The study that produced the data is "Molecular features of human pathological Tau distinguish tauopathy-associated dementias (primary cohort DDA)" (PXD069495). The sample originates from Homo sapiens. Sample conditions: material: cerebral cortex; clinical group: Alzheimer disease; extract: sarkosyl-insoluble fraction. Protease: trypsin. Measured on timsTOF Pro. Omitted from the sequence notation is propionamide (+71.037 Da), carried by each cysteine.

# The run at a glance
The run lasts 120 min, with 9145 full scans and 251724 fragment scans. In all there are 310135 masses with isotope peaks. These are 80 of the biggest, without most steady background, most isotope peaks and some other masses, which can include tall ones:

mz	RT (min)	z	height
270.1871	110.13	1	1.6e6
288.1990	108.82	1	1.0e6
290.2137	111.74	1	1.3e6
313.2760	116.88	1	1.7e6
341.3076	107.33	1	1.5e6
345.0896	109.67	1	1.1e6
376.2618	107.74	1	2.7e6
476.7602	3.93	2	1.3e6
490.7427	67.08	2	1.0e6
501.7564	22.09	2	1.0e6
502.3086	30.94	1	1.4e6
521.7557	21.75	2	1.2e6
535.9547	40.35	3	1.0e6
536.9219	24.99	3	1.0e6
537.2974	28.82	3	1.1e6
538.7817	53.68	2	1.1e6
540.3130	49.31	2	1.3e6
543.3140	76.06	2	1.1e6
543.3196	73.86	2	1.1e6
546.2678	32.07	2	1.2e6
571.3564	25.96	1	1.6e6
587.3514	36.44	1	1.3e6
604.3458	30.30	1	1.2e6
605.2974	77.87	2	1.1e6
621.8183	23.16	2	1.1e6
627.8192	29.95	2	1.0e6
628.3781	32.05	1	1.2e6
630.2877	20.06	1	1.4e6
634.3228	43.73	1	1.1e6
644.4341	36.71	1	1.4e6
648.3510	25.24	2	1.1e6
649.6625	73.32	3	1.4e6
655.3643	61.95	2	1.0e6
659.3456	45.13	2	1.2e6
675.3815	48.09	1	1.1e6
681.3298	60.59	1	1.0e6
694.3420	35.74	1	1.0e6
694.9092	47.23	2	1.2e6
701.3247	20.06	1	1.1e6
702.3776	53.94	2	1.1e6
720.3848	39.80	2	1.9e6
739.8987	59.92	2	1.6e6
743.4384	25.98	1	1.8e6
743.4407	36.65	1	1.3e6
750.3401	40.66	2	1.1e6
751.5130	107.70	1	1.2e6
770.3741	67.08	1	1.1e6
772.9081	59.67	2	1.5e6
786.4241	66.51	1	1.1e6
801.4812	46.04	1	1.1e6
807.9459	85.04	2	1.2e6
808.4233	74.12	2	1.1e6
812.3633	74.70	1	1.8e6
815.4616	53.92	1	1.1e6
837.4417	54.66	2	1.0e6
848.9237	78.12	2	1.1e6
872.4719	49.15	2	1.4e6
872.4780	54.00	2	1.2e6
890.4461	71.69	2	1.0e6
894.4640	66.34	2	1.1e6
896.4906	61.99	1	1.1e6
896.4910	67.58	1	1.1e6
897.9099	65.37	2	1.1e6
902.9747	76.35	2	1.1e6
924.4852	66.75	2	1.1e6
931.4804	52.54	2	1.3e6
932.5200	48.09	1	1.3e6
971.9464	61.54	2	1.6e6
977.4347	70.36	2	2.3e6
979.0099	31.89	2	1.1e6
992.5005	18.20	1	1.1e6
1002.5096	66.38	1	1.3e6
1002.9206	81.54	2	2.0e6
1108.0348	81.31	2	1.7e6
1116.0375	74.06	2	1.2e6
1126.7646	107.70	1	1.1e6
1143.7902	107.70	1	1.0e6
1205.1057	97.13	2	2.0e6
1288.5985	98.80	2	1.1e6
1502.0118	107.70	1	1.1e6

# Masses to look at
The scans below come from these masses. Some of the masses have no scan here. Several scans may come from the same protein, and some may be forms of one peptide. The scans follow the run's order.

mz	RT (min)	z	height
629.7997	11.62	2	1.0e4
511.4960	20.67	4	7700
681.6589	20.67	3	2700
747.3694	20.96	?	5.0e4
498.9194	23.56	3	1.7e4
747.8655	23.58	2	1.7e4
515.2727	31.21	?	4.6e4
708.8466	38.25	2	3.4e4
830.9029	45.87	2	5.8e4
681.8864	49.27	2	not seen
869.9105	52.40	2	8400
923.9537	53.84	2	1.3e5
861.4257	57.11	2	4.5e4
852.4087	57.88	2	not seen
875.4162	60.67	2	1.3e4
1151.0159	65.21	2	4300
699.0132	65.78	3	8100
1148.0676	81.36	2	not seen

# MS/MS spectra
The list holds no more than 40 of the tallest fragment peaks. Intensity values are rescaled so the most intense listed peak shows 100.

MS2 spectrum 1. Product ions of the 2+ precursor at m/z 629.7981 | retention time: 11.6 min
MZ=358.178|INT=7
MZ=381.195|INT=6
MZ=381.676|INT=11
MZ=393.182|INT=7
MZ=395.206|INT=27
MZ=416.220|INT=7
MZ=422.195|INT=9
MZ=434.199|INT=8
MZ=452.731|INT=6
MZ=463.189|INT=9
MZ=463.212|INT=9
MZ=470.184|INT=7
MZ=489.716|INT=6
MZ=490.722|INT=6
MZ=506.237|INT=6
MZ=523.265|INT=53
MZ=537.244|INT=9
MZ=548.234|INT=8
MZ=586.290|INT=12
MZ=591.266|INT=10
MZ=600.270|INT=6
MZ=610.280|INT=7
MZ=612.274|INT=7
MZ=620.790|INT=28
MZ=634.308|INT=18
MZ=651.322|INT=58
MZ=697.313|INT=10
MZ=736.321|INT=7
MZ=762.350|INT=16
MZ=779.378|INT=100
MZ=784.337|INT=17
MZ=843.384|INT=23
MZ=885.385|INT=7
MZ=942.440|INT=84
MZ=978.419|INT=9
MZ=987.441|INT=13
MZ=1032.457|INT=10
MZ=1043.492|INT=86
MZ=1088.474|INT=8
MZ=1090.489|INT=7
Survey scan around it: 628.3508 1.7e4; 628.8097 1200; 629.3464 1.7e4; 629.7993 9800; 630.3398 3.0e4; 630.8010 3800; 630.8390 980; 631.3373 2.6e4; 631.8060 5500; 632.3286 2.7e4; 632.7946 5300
Ions assigned:
395.206: y3 +YGR
523.265: y4 +Q
651.322: y5 +Q
779.378: y6 +Q
942.440: y7 +Y
1043.492: y8 +T
736.321: b6
506.237: y4-NH3
762.350: y6-NH3
381.676: y6-NH3++
463.212: y7-NH3++
463.189: b4-NH3
620.790: p-H2O++
Sequence: SQTYQQQYGR - 0.99
Source protein: Annexin A4 (ANXA4, P09525)

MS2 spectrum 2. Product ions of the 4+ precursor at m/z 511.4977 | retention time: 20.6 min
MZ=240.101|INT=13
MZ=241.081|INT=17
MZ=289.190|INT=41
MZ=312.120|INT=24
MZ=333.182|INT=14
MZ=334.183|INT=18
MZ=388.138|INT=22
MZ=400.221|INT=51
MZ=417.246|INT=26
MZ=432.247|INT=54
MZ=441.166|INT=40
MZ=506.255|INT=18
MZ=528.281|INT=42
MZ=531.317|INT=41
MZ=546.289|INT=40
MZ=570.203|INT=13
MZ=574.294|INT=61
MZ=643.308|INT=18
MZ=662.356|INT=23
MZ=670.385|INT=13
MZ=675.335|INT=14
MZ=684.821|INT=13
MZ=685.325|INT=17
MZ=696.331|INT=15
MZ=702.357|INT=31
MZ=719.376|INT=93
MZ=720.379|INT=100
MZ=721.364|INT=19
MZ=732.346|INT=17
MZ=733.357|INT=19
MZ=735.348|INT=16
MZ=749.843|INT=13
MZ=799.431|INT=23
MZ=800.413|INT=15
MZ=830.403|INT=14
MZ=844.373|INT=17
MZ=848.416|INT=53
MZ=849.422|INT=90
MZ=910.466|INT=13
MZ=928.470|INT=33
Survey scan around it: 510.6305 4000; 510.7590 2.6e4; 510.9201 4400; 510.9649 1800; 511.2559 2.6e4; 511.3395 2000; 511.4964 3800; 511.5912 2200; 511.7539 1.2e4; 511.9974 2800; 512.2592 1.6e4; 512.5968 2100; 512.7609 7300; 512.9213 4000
Ions assigned:
289.190: y3 +AAK
417.246: y4 +Q
546.289: y5 +E
675.335: y6 +E
732.346: y7 +G
312.120: b3 +[Glu->pyro-Glu]-EAE
441.166: b4 +E
570.203: b5 +E
684.821: b13++
400.221: y4-NH3
528.281: y5-H2O
388.138: int EEE
685.325: b13++ isotope
Sequence: [Glu->pyro-Glu]-EAEEEEKKVEGAGEEQAAK - 0.35
Source protein: Neurofilament light polypeptide (NEFL, P07196), if the peptide is right

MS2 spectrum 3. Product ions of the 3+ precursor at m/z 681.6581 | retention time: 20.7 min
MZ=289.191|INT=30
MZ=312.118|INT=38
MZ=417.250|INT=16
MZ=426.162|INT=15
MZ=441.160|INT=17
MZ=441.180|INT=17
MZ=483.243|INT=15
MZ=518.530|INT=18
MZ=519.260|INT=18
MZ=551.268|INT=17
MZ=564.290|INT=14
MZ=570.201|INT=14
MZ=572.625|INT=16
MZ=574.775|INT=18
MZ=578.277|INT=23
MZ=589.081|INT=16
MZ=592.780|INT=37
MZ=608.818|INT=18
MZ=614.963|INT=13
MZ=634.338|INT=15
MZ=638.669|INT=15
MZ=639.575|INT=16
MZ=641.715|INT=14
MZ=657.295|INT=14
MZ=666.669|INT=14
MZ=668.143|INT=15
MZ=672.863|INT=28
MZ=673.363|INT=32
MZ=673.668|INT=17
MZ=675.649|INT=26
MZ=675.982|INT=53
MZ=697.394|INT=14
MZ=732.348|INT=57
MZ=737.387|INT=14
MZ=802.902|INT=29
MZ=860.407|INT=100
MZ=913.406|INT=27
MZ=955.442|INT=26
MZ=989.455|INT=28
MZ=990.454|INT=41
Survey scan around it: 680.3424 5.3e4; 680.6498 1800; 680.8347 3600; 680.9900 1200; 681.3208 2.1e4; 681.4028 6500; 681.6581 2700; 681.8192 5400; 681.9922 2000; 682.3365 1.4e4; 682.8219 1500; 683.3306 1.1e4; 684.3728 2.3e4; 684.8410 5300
Ions assigned:
289.191: y3 +AAK
417.250: y4 +Q
732.348: y7 +GEE
860.407: y9 +GA
989.455: y10 +E
608.818: y12++ +KV
672.863: y13++ +K
737.387: y14++ +E
614.963: y17+++ +EEE[Dehydrated]
570.201: b5
955.442: b8 +EKK
913.406: b17++
312.118: b3-H2O
441.160: b4-H2O
675.649: p-H2O+++
675.982: p-NH3+++
673.363: y13++ isotope
Sequence: EAEEE[Dehydrated]EKKVEGAGEEQAAK - 0.40; else EAEE[Dehydrated]EEKKVEGAGEEQAAK - 0.15; else EAEEEE[Dehydrated]KKVEGAGEEQAAK - 0.15; else EAE[Dehydrated]EEEKKVEGAGEEQAAK - 0.10
The site of the modification is ambiguous.
Source protein: Neurofilament light polypeptide (NEFL, P07196), if the peptide is right

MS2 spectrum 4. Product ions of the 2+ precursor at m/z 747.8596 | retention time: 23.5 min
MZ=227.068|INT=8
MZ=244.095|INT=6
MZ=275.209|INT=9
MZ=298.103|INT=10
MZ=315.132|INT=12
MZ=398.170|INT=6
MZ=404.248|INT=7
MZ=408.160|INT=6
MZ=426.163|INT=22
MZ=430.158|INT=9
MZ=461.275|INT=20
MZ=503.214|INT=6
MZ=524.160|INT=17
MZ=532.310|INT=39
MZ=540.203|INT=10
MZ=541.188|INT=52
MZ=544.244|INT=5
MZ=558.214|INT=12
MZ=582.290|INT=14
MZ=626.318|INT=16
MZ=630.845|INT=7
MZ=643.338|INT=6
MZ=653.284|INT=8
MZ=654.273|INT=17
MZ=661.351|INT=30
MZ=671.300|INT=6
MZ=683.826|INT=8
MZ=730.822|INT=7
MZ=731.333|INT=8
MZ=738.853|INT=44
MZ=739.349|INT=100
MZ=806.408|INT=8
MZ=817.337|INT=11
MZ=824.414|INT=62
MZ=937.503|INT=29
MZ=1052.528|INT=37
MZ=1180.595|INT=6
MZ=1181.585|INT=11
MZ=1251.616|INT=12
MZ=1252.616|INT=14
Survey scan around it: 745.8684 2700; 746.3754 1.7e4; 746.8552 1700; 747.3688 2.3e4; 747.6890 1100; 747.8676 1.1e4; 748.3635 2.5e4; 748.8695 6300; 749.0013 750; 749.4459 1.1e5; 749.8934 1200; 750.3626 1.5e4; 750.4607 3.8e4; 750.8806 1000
Ions assigned:
275.209: y2 +KK
404.248: y3 +E
461.275: y4 +G
532.310: y5 +A
661.351: y6 +E
824.414: y7 +Y
937.503: y8 +L
1052.528: y9 +D
1180.595: y10 +Q
1251.616: y11 +A
626.318: y11++
683.826: y12++ +D
244.095: b2 +QD
315.132: b3 +A
558.214: b5 +QD
671.300: b6 +L
643.338: y6-H2O
806.408: y7-H2O
582.290: y10-NH3++
227.068: b2-NH3
298.103: b3-NH3
426.163: b4-NH3
540.203: b5-H2O
541.188: b5-NH3
653.284: b6-H2O
654.273: b6-NH3
817.337: b7-NH3
738.853: p-H2O++
739.349: p-NH3++
430.158: int DAQD
1252.616: y11 isotope
Sequence: QDAQDLYEAGEKK - 0.99
Source protein: Annexin A4 (ANXA4, P09525)

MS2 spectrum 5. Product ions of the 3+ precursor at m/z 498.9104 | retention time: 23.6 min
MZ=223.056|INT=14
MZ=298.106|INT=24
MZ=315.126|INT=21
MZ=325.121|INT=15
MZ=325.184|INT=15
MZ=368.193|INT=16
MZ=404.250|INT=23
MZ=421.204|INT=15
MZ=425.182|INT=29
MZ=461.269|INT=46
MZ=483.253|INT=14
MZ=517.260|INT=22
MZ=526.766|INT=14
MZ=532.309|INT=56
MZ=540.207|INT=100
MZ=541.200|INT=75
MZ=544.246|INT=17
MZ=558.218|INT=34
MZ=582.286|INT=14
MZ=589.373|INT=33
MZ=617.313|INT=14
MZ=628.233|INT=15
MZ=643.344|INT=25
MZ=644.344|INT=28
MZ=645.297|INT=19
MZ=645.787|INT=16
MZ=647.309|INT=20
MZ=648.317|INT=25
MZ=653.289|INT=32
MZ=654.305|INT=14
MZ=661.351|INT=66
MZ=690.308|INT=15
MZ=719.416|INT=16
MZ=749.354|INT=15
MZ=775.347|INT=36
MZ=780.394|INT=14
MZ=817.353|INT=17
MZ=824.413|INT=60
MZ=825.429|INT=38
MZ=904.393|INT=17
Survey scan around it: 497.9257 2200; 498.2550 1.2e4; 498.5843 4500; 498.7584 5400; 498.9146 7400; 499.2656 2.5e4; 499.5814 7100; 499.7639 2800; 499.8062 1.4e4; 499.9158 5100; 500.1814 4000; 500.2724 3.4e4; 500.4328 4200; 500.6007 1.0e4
Same neutral mass as scan 4, at another charge and at about the same time. Shared peaks include scan 4's b3, b5, y3, y4, y5, y6 and y7.
Ions assigned:
404.250: y3 +EKK
461.269: y4 +G
532.309: y5 +A
661.351: y6 +E
824.413: y7 +Y
526.766: y9++ +DL
315.126: b3 +QDA
558.218: b5 +QD
643.344: y6-H2O
582.286: y10-NH3++
617.313: y11-H2O++
298.106: b3-NH3
425.182: b4-H2O
540.207: b5-H2O
653.289: b6-H2O
Sequence: QDAQDLYEAGEKK - 0.99
Source protein: Annexin A4 (ANXA4, P09525)

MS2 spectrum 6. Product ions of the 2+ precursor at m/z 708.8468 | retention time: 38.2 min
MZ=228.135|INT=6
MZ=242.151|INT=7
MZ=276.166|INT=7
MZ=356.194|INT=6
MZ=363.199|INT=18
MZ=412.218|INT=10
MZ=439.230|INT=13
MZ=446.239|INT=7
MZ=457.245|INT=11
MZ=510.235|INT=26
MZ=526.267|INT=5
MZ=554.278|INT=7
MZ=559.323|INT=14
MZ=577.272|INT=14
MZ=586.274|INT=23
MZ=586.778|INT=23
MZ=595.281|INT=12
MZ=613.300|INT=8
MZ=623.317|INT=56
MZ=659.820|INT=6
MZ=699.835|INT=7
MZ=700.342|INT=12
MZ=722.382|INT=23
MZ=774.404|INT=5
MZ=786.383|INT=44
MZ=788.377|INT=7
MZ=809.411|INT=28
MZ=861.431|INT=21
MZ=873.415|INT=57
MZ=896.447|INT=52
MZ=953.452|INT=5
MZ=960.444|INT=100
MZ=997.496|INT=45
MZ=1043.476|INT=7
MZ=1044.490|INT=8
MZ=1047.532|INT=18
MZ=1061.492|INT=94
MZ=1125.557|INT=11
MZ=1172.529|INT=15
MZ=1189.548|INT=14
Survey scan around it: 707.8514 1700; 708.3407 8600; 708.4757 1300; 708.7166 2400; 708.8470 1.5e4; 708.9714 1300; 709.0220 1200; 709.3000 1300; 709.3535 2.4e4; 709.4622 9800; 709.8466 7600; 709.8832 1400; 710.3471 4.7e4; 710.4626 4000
Ions assigned:
276.166: y2 +TR
363.199: y3 +S
510.235: y4 +M[Oxidation]
623.317: y5 +L
786.383: y6 +Y
873.415: y7 +S
960.444: y8 +S
1061.492: y9 +T
1189.548: y10 +Q
595.281: y10++
228.135: b3 +GGL
356.194: b4 +Q
457.245: b5 +T
446.239: y4-CH4SO
559.323: y5-CH4SO
722.382: y6-CH4SO
809.411: y7-CH4SO
896.447: y8-CH4SO
997.496: y9-CH4SO
1043.476: y9-H2O
1125.557: y10-CH4SO
1172.529: y10-NH3
586.274: y10-H2O++
439.230: b5-H2O
526.267: b6-H2O
613.300: b7-H2O
699.835: p-H2O++
700.342: p-NH3++
242.151: int LQ
586.778: y10-H2O++ isotope
Sequence: GGLQTSSYLM[Oxidation]STR - 0.99
Source protein: Neurofilament light polypeptide (NEFL, P07196)

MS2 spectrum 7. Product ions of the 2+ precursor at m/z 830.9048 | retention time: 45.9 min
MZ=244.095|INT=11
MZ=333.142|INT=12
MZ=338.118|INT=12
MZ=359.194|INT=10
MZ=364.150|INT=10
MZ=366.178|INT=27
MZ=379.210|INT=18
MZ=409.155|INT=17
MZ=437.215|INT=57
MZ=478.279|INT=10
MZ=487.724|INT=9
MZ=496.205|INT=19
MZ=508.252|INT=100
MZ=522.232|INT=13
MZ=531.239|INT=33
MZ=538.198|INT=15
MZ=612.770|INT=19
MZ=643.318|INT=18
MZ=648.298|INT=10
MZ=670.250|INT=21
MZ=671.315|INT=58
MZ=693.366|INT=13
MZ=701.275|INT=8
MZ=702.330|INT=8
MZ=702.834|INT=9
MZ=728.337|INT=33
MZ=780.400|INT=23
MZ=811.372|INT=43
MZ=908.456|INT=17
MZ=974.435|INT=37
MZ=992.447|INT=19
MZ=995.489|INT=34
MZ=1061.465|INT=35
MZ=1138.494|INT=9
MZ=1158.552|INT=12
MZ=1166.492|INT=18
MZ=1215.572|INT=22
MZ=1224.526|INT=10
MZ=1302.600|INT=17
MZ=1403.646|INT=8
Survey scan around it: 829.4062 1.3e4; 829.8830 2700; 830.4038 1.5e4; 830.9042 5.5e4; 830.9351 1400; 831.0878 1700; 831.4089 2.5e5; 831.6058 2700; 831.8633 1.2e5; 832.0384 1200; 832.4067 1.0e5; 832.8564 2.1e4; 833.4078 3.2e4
Ions assigned:
379.210: y3 +FGR
478.279: y4 +V
693.366: y6 +SQ
780.400: y7 +S
908.456: y8 +Q
995.489: y9 +S
1158.552: y10 +Y
1215.572: y11 +G
1302.600: y12 +S
1403.646: y13 +T
702.330: y13++
359.194: b4
648.298: b7-H2O
1166.492: b12-NH3
702.834: y13++ isotope
Sequence: GSITSGYSQSSQVFGR - 0.99
Source protein: Neurofilament light polypeptide (NEFL, P07196)

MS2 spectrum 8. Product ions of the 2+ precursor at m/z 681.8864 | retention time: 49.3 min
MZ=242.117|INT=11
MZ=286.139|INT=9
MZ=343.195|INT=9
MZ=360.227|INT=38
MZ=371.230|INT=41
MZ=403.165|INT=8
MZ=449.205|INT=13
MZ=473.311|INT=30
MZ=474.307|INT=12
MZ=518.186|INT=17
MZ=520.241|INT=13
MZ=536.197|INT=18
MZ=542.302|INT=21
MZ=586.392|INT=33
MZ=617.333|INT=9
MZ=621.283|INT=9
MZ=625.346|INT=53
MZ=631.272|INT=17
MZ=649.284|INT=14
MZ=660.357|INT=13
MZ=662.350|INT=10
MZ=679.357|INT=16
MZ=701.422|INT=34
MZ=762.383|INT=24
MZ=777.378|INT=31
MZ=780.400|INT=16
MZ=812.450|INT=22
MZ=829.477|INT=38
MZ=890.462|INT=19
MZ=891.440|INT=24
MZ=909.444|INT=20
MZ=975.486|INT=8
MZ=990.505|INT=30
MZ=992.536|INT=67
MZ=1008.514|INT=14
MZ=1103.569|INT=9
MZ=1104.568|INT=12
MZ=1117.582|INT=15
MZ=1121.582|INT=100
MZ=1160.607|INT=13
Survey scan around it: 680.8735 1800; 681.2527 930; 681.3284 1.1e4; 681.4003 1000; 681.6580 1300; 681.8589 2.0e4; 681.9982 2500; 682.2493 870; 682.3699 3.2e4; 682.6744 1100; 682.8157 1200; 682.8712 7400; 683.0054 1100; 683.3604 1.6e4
Ions assigned:
360.227: y3 +NVK
473.311: y4 +L
586.392: y5 +L
701.422: y6 +D
829.477: y7 +Q
992.536: y8 +Y
1121.582: y9 +E
625.346: y10++ +K
371.230: b3 +LKE
662.350: b5 +YQ
777.378: b6 +D
890.462: b7 +L
1117.582: b9 +LN
343.195: y3-NH3
812.450: y7-NH3
1103.569: y9-H2O
1104.568: y9-NH3
520.241: int YQDL
536.197: int EYQD
Sequence: LKEYQDLLNVK - 0.99
Source protein: Neurofilament light polypeptide (NEFL, P07196)

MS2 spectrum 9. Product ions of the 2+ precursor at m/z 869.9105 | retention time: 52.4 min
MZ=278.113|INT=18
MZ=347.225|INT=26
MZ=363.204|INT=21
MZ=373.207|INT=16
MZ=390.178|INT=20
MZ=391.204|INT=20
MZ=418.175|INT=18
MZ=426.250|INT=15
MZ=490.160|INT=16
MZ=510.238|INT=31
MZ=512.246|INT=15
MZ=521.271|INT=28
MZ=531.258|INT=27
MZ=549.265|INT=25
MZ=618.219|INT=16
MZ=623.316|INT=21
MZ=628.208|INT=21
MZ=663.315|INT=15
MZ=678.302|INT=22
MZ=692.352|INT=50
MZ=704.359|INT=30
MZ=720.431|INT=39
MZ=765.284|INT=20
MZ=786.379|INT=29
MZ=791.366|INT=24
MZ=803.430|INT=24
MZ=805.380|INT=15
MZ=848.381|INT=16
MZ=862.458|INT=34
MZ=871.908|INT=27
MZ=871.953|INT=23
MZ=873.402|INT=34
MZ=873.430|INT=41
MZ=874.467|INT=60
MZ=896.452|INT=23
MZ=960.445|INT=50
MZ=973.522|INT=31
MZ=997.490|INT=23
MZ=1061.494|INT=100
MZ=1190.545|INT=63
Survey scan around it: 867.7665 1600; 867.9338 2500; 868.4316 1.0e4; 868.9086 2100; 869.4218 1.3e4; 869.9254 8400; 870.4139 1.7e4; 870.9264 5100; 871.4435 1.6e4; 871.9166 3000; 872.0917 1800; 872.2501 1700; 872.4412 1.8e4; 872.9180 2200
Against scan 6, the neutral mass is about 322.13 Da heavier. Shared peaks include scan 6's y3, y4, y5, y6, y7, y8 and y9.
Ions assigned:
363.204: y3 +STR
510.238: y4 +M[Oxidation]
623.316: y5 +L
786.379: y6 +Y
873.402: y7 +S
960.445: y8 +S
1061.494: y9 +T
531.258: y9++
1190.545: y10 +Q[Deamidated]
549.265: b6
678.302: b7 +Q[Deamidated]
896.452: y8-CH4SO
997.490: y9-CH4SO
418.175: b5-H2O
848.381: b9-H2O
521.271: a6
278.113: int YGG
Sequence: SAYGGLQ[Deamidated]TSSYLM[Oxidation]STR - 0.98
Source protein: Neurofilament light polypeptide (NEFL, P07196)

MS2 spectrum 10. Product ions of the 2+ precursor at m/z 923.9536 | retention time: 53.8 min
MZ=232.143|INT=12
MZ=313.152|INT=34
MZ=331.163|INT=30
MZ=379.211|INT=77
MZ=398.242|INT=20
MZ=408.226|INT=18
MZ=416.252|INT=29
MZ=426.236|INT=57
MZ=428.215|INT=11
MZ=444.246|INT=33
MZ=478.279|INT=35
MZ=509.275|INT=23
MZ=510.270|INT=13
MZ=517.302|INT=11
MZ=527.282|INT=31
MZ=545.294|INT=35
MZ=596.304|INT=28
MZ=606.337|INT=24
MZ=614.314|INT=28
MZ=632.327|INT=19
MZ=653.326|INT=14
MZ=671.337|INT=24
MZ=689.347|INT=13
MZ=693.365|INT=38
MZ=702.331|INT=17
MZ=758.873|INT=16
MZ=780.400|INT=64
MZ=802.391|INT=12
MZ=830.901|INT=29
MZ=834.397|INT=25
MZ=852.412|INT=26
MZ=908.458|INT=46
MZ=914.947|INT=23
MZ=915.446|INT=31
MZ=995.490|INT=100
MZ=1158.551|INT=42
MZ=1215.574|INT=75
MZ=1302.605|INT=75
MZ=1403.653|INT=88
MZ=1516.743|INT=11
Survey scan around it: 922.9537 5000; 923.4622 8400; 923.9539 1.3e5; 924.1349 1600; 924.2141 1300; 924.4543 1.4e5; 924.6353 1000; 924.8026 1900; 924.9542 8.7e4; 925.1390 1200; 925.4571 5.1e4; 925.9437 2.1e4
Compared with scan 7, the neutral mass is about 186.10 Da heavier. Shared peaks include scan 7's y7, y8, y9, y10, y11, y12, y13 and y13++. Moved by the same mass: that scan's b4 to 545.294 (b6 here).
Ions assigned:
232.143: y2 +GR
379.211: y3 +F
478.279: y4 +V
606.337: y5 +Q
693.365: y6 +S
780.400: y7 +S
908.458: y8 +Q
995.490: y9 +S
1158.551: y10 +Y
1215.574: y11 +G
1302.605: y12 +S
1403.653: y13 +T
702.331: y13++
1516.743: y14 +I
758.873: y14++
802.391: y15++ +S
830.901: y16++ +G
331.163: b4
444.246: b5 +I
545.294: b6 +T
632.327: b7 +S
689.347: b8 +G
852.412: b9 +Y
313.152: b4-H2O
426.236: b5-H2O
527.282: b6-H2O
614.314: b7-H2O
671.337: b8-H2O
834.397: b9-H2O
416.252: a5
517.302: a6
914.947: p-H2O++
915.446: p-NH3++
Sequence: SVGSITSGYSQSSQVFGR - 0.99
Source protein: Neurofilament light polypeptide (NEFL, P07196)

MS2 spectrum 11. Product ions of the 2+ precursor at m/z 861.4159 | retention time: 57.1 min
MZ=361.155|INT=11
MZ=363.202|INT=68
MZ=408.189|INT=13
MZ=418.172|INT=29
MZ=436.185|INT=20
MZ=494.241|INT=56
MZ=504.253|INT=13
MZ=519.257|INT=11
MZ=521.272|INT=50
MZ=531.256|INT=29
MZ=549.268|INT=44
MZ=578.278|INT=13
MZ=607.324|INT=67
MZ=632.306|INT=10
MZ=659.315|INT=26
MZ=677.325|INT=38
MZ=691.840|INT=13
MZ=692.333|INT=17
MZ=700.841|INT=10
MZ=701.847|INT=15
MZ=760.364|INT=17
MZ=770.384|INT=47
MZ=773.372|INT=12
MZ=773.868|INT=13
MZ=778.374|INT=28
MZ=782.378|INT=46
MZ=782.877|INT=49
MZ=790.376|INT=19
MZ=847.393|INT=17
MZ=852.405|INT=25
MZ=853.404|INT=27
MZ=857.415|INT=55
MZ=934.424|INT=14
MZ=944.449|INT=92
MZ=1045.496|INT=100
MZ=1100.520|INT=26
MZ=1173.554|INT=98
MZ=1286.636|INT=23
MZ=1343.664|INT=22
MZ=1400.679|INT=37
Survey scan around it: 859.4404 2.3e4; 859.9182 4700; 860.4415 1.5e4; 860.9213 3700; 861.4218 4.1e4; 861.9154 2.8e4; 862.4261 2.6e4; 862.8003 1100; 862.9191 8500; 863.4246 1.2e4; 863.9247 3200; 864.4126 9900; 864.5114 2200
Against scan 9, the neutral mass is about 16.99 Da lighter. The peaks in common include that scan's b6 and y3. Moved by the same mass: scan 9's y10 to 1173.554.
Ions assigned:
363.202: y3 +STR
494.241: y4 +M
607.324: y5 +L
770.384: y6 +Y
857.415: y7 +S
944.449: y8 +S
1045.496: y9 +T
1173.554: y10 +Q
1286.636: y11 +L
1343.664: y12 +G
1400.679: y13 +G
700.841: y13++
782.378: y14++ +Y
436.185: b5
549.268: b6 +L
677.325: b7 +Q
778.374: b8 +T
578.278: y10-H2O++
691.840: y13-H2O++
692.333: y13-NH3++
773.372: y14-H2O++
773.868: y14-NH3++
361.155: b4-H2O
418.172: b5-H2O
531.256: b6-H2O
659.315: b7-H2O
760.364: b8-H2O
847.393: b9-H2O
934.424: b10-H2O
408.189: a5
521.272: a6
852.405: p-H2O++
782.877: y14++ isotope
Sequence: SAYGGLQTSSYLMSTR - 0.99
Source protein: Neurofilament light polypeptide (NEFL, P07196)

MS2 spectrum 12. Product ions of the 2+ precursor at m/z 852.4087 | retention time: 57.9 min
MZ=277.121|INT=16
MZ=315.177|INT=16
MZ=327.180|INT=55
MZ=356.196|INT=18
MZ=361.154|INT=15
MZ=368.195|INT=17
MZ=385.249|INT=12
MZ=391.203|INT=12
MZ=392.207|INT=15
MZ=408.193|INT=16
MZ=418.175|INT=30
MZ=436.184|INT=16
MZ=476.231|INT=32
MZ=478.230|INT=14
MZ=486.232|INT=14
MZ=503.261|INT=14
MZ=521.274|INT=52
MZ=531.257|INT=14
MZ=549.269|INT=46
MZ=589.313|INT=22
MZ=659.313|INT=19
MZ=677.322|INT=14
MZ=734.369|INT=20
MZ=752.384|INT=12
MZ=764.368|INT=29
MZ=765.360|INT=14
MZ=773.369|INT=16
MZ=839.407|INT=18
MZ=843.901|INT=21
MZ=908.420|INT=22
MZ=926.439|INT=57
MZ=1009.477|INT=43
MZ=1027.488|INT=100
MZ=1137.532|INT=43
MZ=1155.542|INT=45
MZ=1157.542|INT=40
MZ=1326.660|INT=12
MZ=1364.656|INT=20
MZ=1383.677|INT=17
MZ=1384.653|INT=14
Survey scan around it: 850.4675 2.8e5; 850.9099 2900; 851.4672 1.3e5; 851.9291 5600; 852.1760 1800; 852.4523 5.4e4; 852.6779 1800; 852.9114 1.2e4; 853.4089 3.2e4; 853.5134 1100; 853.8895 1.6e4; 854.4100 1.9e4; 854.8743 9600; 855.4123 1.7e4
Ions assigned:
476.231: y4
589.313: y5 +L
752.384: y6 +Y
839.407: y7 +S
926.439: y8 +S
1027.488: y9 +T
1155.542: y10 +Q
773.369: y14++
436.184: b5
549.269: b6 +L
677.322: b7 +Q
327.180: y3-H2O
734.369: y6-H2O
908.420: y8-H2O
1009.477: y9-H2O
1137.532: y10-H2O
1364.656: y13-H2O
764.368: y14-H2O++
361.154: b4-H2O
418.175: b5-H2O
531.257: b6-H2O
659.313: b7-H2O
521.274: a6
843.901: p-NH3++
408.193: int YLM
Sequence: SAYGGLQTSSYLMST[Dehydrated]R - 0.50; else SAYGGLQTSSYLMS[Dehydrated]TR - 0.40
The site of the modification is ambiguous.
Source protein: Neurofilament light polypeptide (NEFL, P07196)

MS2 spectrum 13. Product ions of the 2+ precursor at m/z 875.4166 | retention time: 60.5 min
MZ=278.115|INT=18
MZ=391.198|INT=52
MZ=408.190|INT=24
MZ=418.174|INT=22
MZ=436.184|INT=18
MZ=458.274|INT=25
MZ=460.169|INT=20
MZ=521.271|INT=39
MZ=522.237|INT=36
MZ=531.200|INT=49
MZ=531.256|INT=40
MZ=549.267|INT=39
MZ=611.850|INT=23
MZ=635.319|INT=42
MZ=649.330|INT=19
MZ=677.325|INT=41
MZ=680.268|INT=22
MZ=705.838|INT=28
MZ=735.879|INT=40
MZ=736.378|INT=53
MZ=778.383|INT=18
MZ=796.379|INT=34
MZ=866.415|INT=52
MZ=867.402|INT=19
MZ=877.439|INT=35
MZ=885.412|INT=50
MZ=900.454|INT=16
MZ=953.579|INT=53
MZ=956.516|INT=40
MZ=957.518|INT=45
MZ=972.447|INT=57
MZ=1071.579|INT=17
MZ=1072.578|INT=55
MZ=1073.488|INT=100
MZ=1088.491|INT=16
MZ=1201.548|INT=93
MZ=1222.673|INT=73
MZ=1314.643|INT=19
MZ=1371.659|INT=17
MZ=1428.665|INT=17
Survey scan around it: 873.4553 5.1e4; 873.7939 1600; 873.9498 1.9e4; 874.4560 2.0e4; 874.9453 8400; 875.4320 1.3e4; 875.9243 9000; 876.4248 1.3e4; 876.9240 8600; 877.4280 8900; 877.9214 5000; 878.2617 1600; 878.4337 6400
Against scan 11, this peptide measures about 28.00 Da heavier. Recurring here: scan 11's b5, b6, b7 and b8. Shifted by that mass: that scan's y3 to 391.198, y4 to 522.237, y5 to 635.319, y7 to 885.412, y8 to 972.447.
Ions assigned:
391.198: y3 +S[Formyl]TR
522.237: y4 +M
635.319: y5 +L
885.412: y7 +SY
972.447: y8 +S
1073.488: y9 +T
1201.548: y10 +Q
1314.643: y11 +L
1371.659: y12 +G
1428.665: y13 +G
796.379: y14++ +Y
436.184: b5
549.267: b6 +L
677.325: b7 +Q
778.383: b8 +T
867.402: y7-H2O
705.838: y13-H2O++
418.174: b5-H2O
531.256: b6-H2O
408.190: a5
521.271: a6
649.330: a7
866.415: p-H2O++
278.115: int YGG
Sequence: SAYGGLQTSSYLMS[Formyl]TR - 0.65; else SAYGGLQTSSYLMST[Formyl]R - 0.25
The site of the modification is ambiguous.
Source protein: Neurofilament light polypeptide (NEFL, P07196)

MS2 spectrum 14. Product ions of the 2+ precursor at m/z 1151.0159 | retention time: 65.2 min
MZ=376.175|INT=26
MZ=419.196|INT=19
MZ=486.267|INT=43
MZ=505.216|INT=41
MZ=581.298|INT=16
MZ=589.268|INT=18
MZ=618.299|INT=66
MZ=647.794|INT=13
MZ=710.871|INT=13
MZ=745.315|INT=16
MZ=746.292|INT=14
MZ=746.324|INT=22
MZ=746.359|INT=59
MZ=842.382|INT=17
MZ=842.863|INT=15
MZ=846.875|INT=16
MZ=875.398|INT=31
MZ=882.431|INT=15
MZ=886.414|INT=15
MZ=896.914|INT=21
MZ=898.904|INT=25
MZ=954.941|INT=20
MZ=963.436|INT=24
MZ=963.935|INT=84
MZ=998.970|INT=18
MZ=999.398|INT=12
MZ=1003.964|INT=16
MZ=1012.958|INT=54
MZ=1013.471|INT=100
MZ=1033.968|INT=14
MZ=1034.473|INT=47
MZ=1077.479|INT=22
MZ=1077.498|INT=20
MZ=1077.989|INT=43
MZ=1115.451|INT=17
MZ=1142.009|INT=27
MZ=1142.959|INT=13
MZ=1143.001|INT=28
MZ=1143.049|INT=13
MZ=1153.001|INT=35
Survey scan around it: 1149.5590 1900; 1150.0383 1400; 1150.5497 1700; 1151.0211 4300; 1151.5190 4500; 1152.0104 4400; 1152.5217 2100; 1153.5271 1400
Ions assigned:
376.175: y3 +VEE
505.216: y4 +E
618.299: y5 +I
746.359: y6 +Q
875.398: y7 +E
1033.968: y17++
419.196: b4
745.315: b6 +YY
842.382: b14++
898.904: b15++ +I
963.436: b16++ +E
1012.958: b17++ +V
1077.479: b18++ +E
1003.964: b17-H2O++
1142.009: p-H2O++
1077.989: b18++ isotope
Sequence: SFPSYYTSHVQEEQIEVEE - 0.99
Source protein: Neurofilament light polypeptide (NEFL, P07196)

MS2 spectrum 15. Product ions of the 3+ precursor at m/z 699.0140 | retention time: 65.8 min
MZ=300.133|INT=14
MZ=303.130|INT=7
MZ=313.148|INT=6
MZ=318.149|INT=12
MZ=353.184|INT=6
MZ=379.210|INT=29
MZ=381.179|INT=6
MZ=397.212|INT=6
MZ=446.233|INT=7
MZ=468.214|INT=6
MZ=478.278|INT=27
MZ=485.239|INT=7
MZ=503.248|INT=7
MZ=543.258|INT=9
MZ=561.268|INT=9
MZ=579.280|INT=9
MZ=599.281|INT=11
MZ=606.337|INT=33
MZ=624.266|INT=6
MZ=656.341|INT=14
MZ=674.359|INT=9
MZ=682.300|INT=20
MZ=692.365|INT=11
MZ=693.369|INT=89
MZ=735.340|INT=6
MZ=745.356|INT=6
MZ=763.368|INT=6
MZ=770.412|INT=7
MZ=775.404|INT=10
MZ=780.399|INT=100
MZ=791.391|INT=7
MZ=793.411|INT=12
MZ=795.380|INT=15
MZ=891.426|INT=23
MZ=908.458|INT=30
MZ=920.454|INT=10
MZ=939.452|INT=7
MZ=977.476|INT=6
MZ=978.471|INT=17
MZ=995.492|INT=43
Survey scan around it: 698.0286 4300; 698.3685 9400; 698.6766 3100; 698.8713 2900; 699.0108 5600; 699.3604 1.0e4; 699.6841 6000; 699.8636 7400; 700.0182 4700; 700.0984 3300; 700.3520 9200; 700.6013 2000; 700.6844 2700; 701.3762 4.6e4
Compared with scan 10, the neutral mass is about 248.13 Da heavier. The peaks in common include that scan's y3, y4, y5, y6, y7, y8 and y9. Moved by the same mass: that scan's b4 to 579.280 (b6 here), b5 to 692.365 (b7 here), b6 to 793.411 (b8 here).
Ions assigned:
379.210: y3 +FGR
478.278: y4 +V
606.337: y5 +Q
693.369: y6 +S
780.399: y7 +S
908.458: y8 +Q
995.492: y9 +S
579.280: b6
692.365: b7 +I
793.411: b8 +T
763.368: y7-NH3
891.426: y8-NH3
977.476: y9-H2O
978.471: y9-NH3
599.281: y11-H2O++
318.149: b3-H2O
561.268: b6-H2O
775.404: b8-H2O
303.130: int SQS
Sequence: FTSVGSITSGYSQSSQVFGR - 0.99
Source protein: Neurofilament light polypeptide (NEFL, P07196)

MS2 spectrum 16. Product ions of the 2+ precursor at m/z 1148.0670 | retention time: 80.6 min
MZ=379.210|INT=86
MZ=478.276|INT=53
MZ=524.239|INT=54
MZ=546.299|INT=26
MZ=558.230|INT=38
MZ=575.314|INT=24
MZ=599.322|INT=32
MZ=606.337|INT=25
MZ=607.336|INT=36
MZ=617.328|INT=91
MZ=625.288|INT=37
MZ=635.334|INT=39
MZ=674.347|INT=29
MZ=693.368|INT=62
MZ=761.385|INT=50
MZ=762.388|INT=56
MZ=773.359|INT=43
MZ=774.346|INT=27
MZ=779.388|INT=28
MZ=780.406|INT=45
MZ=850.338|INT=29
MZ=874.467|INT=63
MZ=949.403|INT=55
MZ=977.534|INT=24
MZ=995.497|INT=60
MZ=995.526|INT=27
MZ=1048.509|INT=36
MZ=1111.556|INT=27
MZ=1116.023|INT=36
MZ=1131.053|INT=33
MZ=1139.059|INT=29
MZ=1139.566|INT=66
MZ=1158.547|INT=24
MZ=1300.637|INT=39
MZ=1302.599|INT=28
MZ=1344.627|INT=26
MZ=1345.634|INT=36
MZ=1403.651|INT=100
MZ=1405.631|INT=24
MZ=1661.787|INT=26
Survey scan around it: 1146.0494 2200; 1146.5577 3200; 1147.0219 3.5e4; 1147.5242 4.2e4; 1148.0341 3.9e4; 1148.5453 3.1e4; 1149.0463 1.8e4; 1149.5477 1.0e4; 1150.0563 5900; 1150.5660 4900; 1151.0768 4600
Compared with scan 15, the neutral mass is about 200.10 Da heavier. Recurring here: scan 15's y3, y4, y5, y6, y7 and y9. Shifted by that mass: scan 15's b6 to 779.388 (b8 here).
Ions assigned:
379.210: y3 +FGR
478.276: y4 +V
606.337: y5 +Q
693.368: y6 +S
780.406: y7 +S
995.497: y9 +SQ
1158.547: y10 +Y
1302.599: y12 +SG
1403.651: y13 +T
635.334: b6
779.388: b8 +GS
1300.637: b13
762.388: y7-H2O
617.328: b6-H2O
674.347: b7-H2O
761.385: b8-H2O
874.467: b9-H2O
1139.059: p-H2O++
1139.566: p-NH3++
Sequence: LSFTSVGSITSGYSQSSQVFGR - 0.99
Source protein: Neurofilament light polypeptide (NEFL, P07196)

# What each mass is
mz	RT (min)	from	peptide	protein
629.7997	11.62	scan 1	SQTYQQQYGR	ANXA4
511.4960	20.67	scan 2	[Glu->pyro-Glu]-EAEEEEKKVEGAGEEQAAK (only a guess)	NEFL, if the peptide is right
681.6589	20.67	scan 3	EAEEE[Dehydrated]EKKVEGAGEEQAAK (only a guess)	NEFL, if the peptide is right
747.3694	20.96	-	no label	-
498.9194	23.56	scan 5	QDAQDLYEAGEKK	ANXA4
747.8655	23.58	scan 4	QDAQDLYEAGEKK	ANXA4
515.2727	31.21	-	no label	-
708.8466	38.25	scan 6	GGLQTSSYLM[Oxidation]STR	NEFL
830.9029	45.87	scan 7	GSITSGYSQSSQVFGR	NEFL
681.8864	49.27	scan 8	LKEYQDLLNVK	NEFL
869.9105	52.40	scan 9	SAYGGLQ[Deamidated]TSSYLM[Oxidation]STR	NEFL
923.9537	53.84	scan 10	SVGSITSGYSQSSQVFGR	NEFL
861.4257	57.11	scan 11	SAYGGLQTSSYLMSTR	NEFL
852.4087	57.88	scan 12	SAYGGLQTSSYLMST[Dehydrated]R (site uncertain)	NEFL
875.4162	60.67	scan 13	SAYGGLQTSSYLMS[Formyl]TR (site uncertain)	NEFL
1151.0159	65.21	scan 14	SFPSYYTSHVQEEQIEVEE	NEFL
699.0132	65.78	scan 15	FTSVGSITSGYSQSSQVFGR	NEFL
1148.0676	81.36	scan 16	LSFTSVGSITSGYSQSSQVFGR	NEFL

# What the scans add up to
- Scans 1, 4 and 5: 2 peptides of Annexin A4 (ANXA4, P09525). These scans cover residues 125-134 and 173-185 of its 319 residues.
- Scans 6, 7, 8, 9, 10, 11, 12, 13, 14, 15 and 16: 8 peptides of Neurofilament light polypeptide (NEFL, P07196). These scans cover residues 369-379 and 400-456 of its 543 residues. Scans 2 and 3 may belong here too.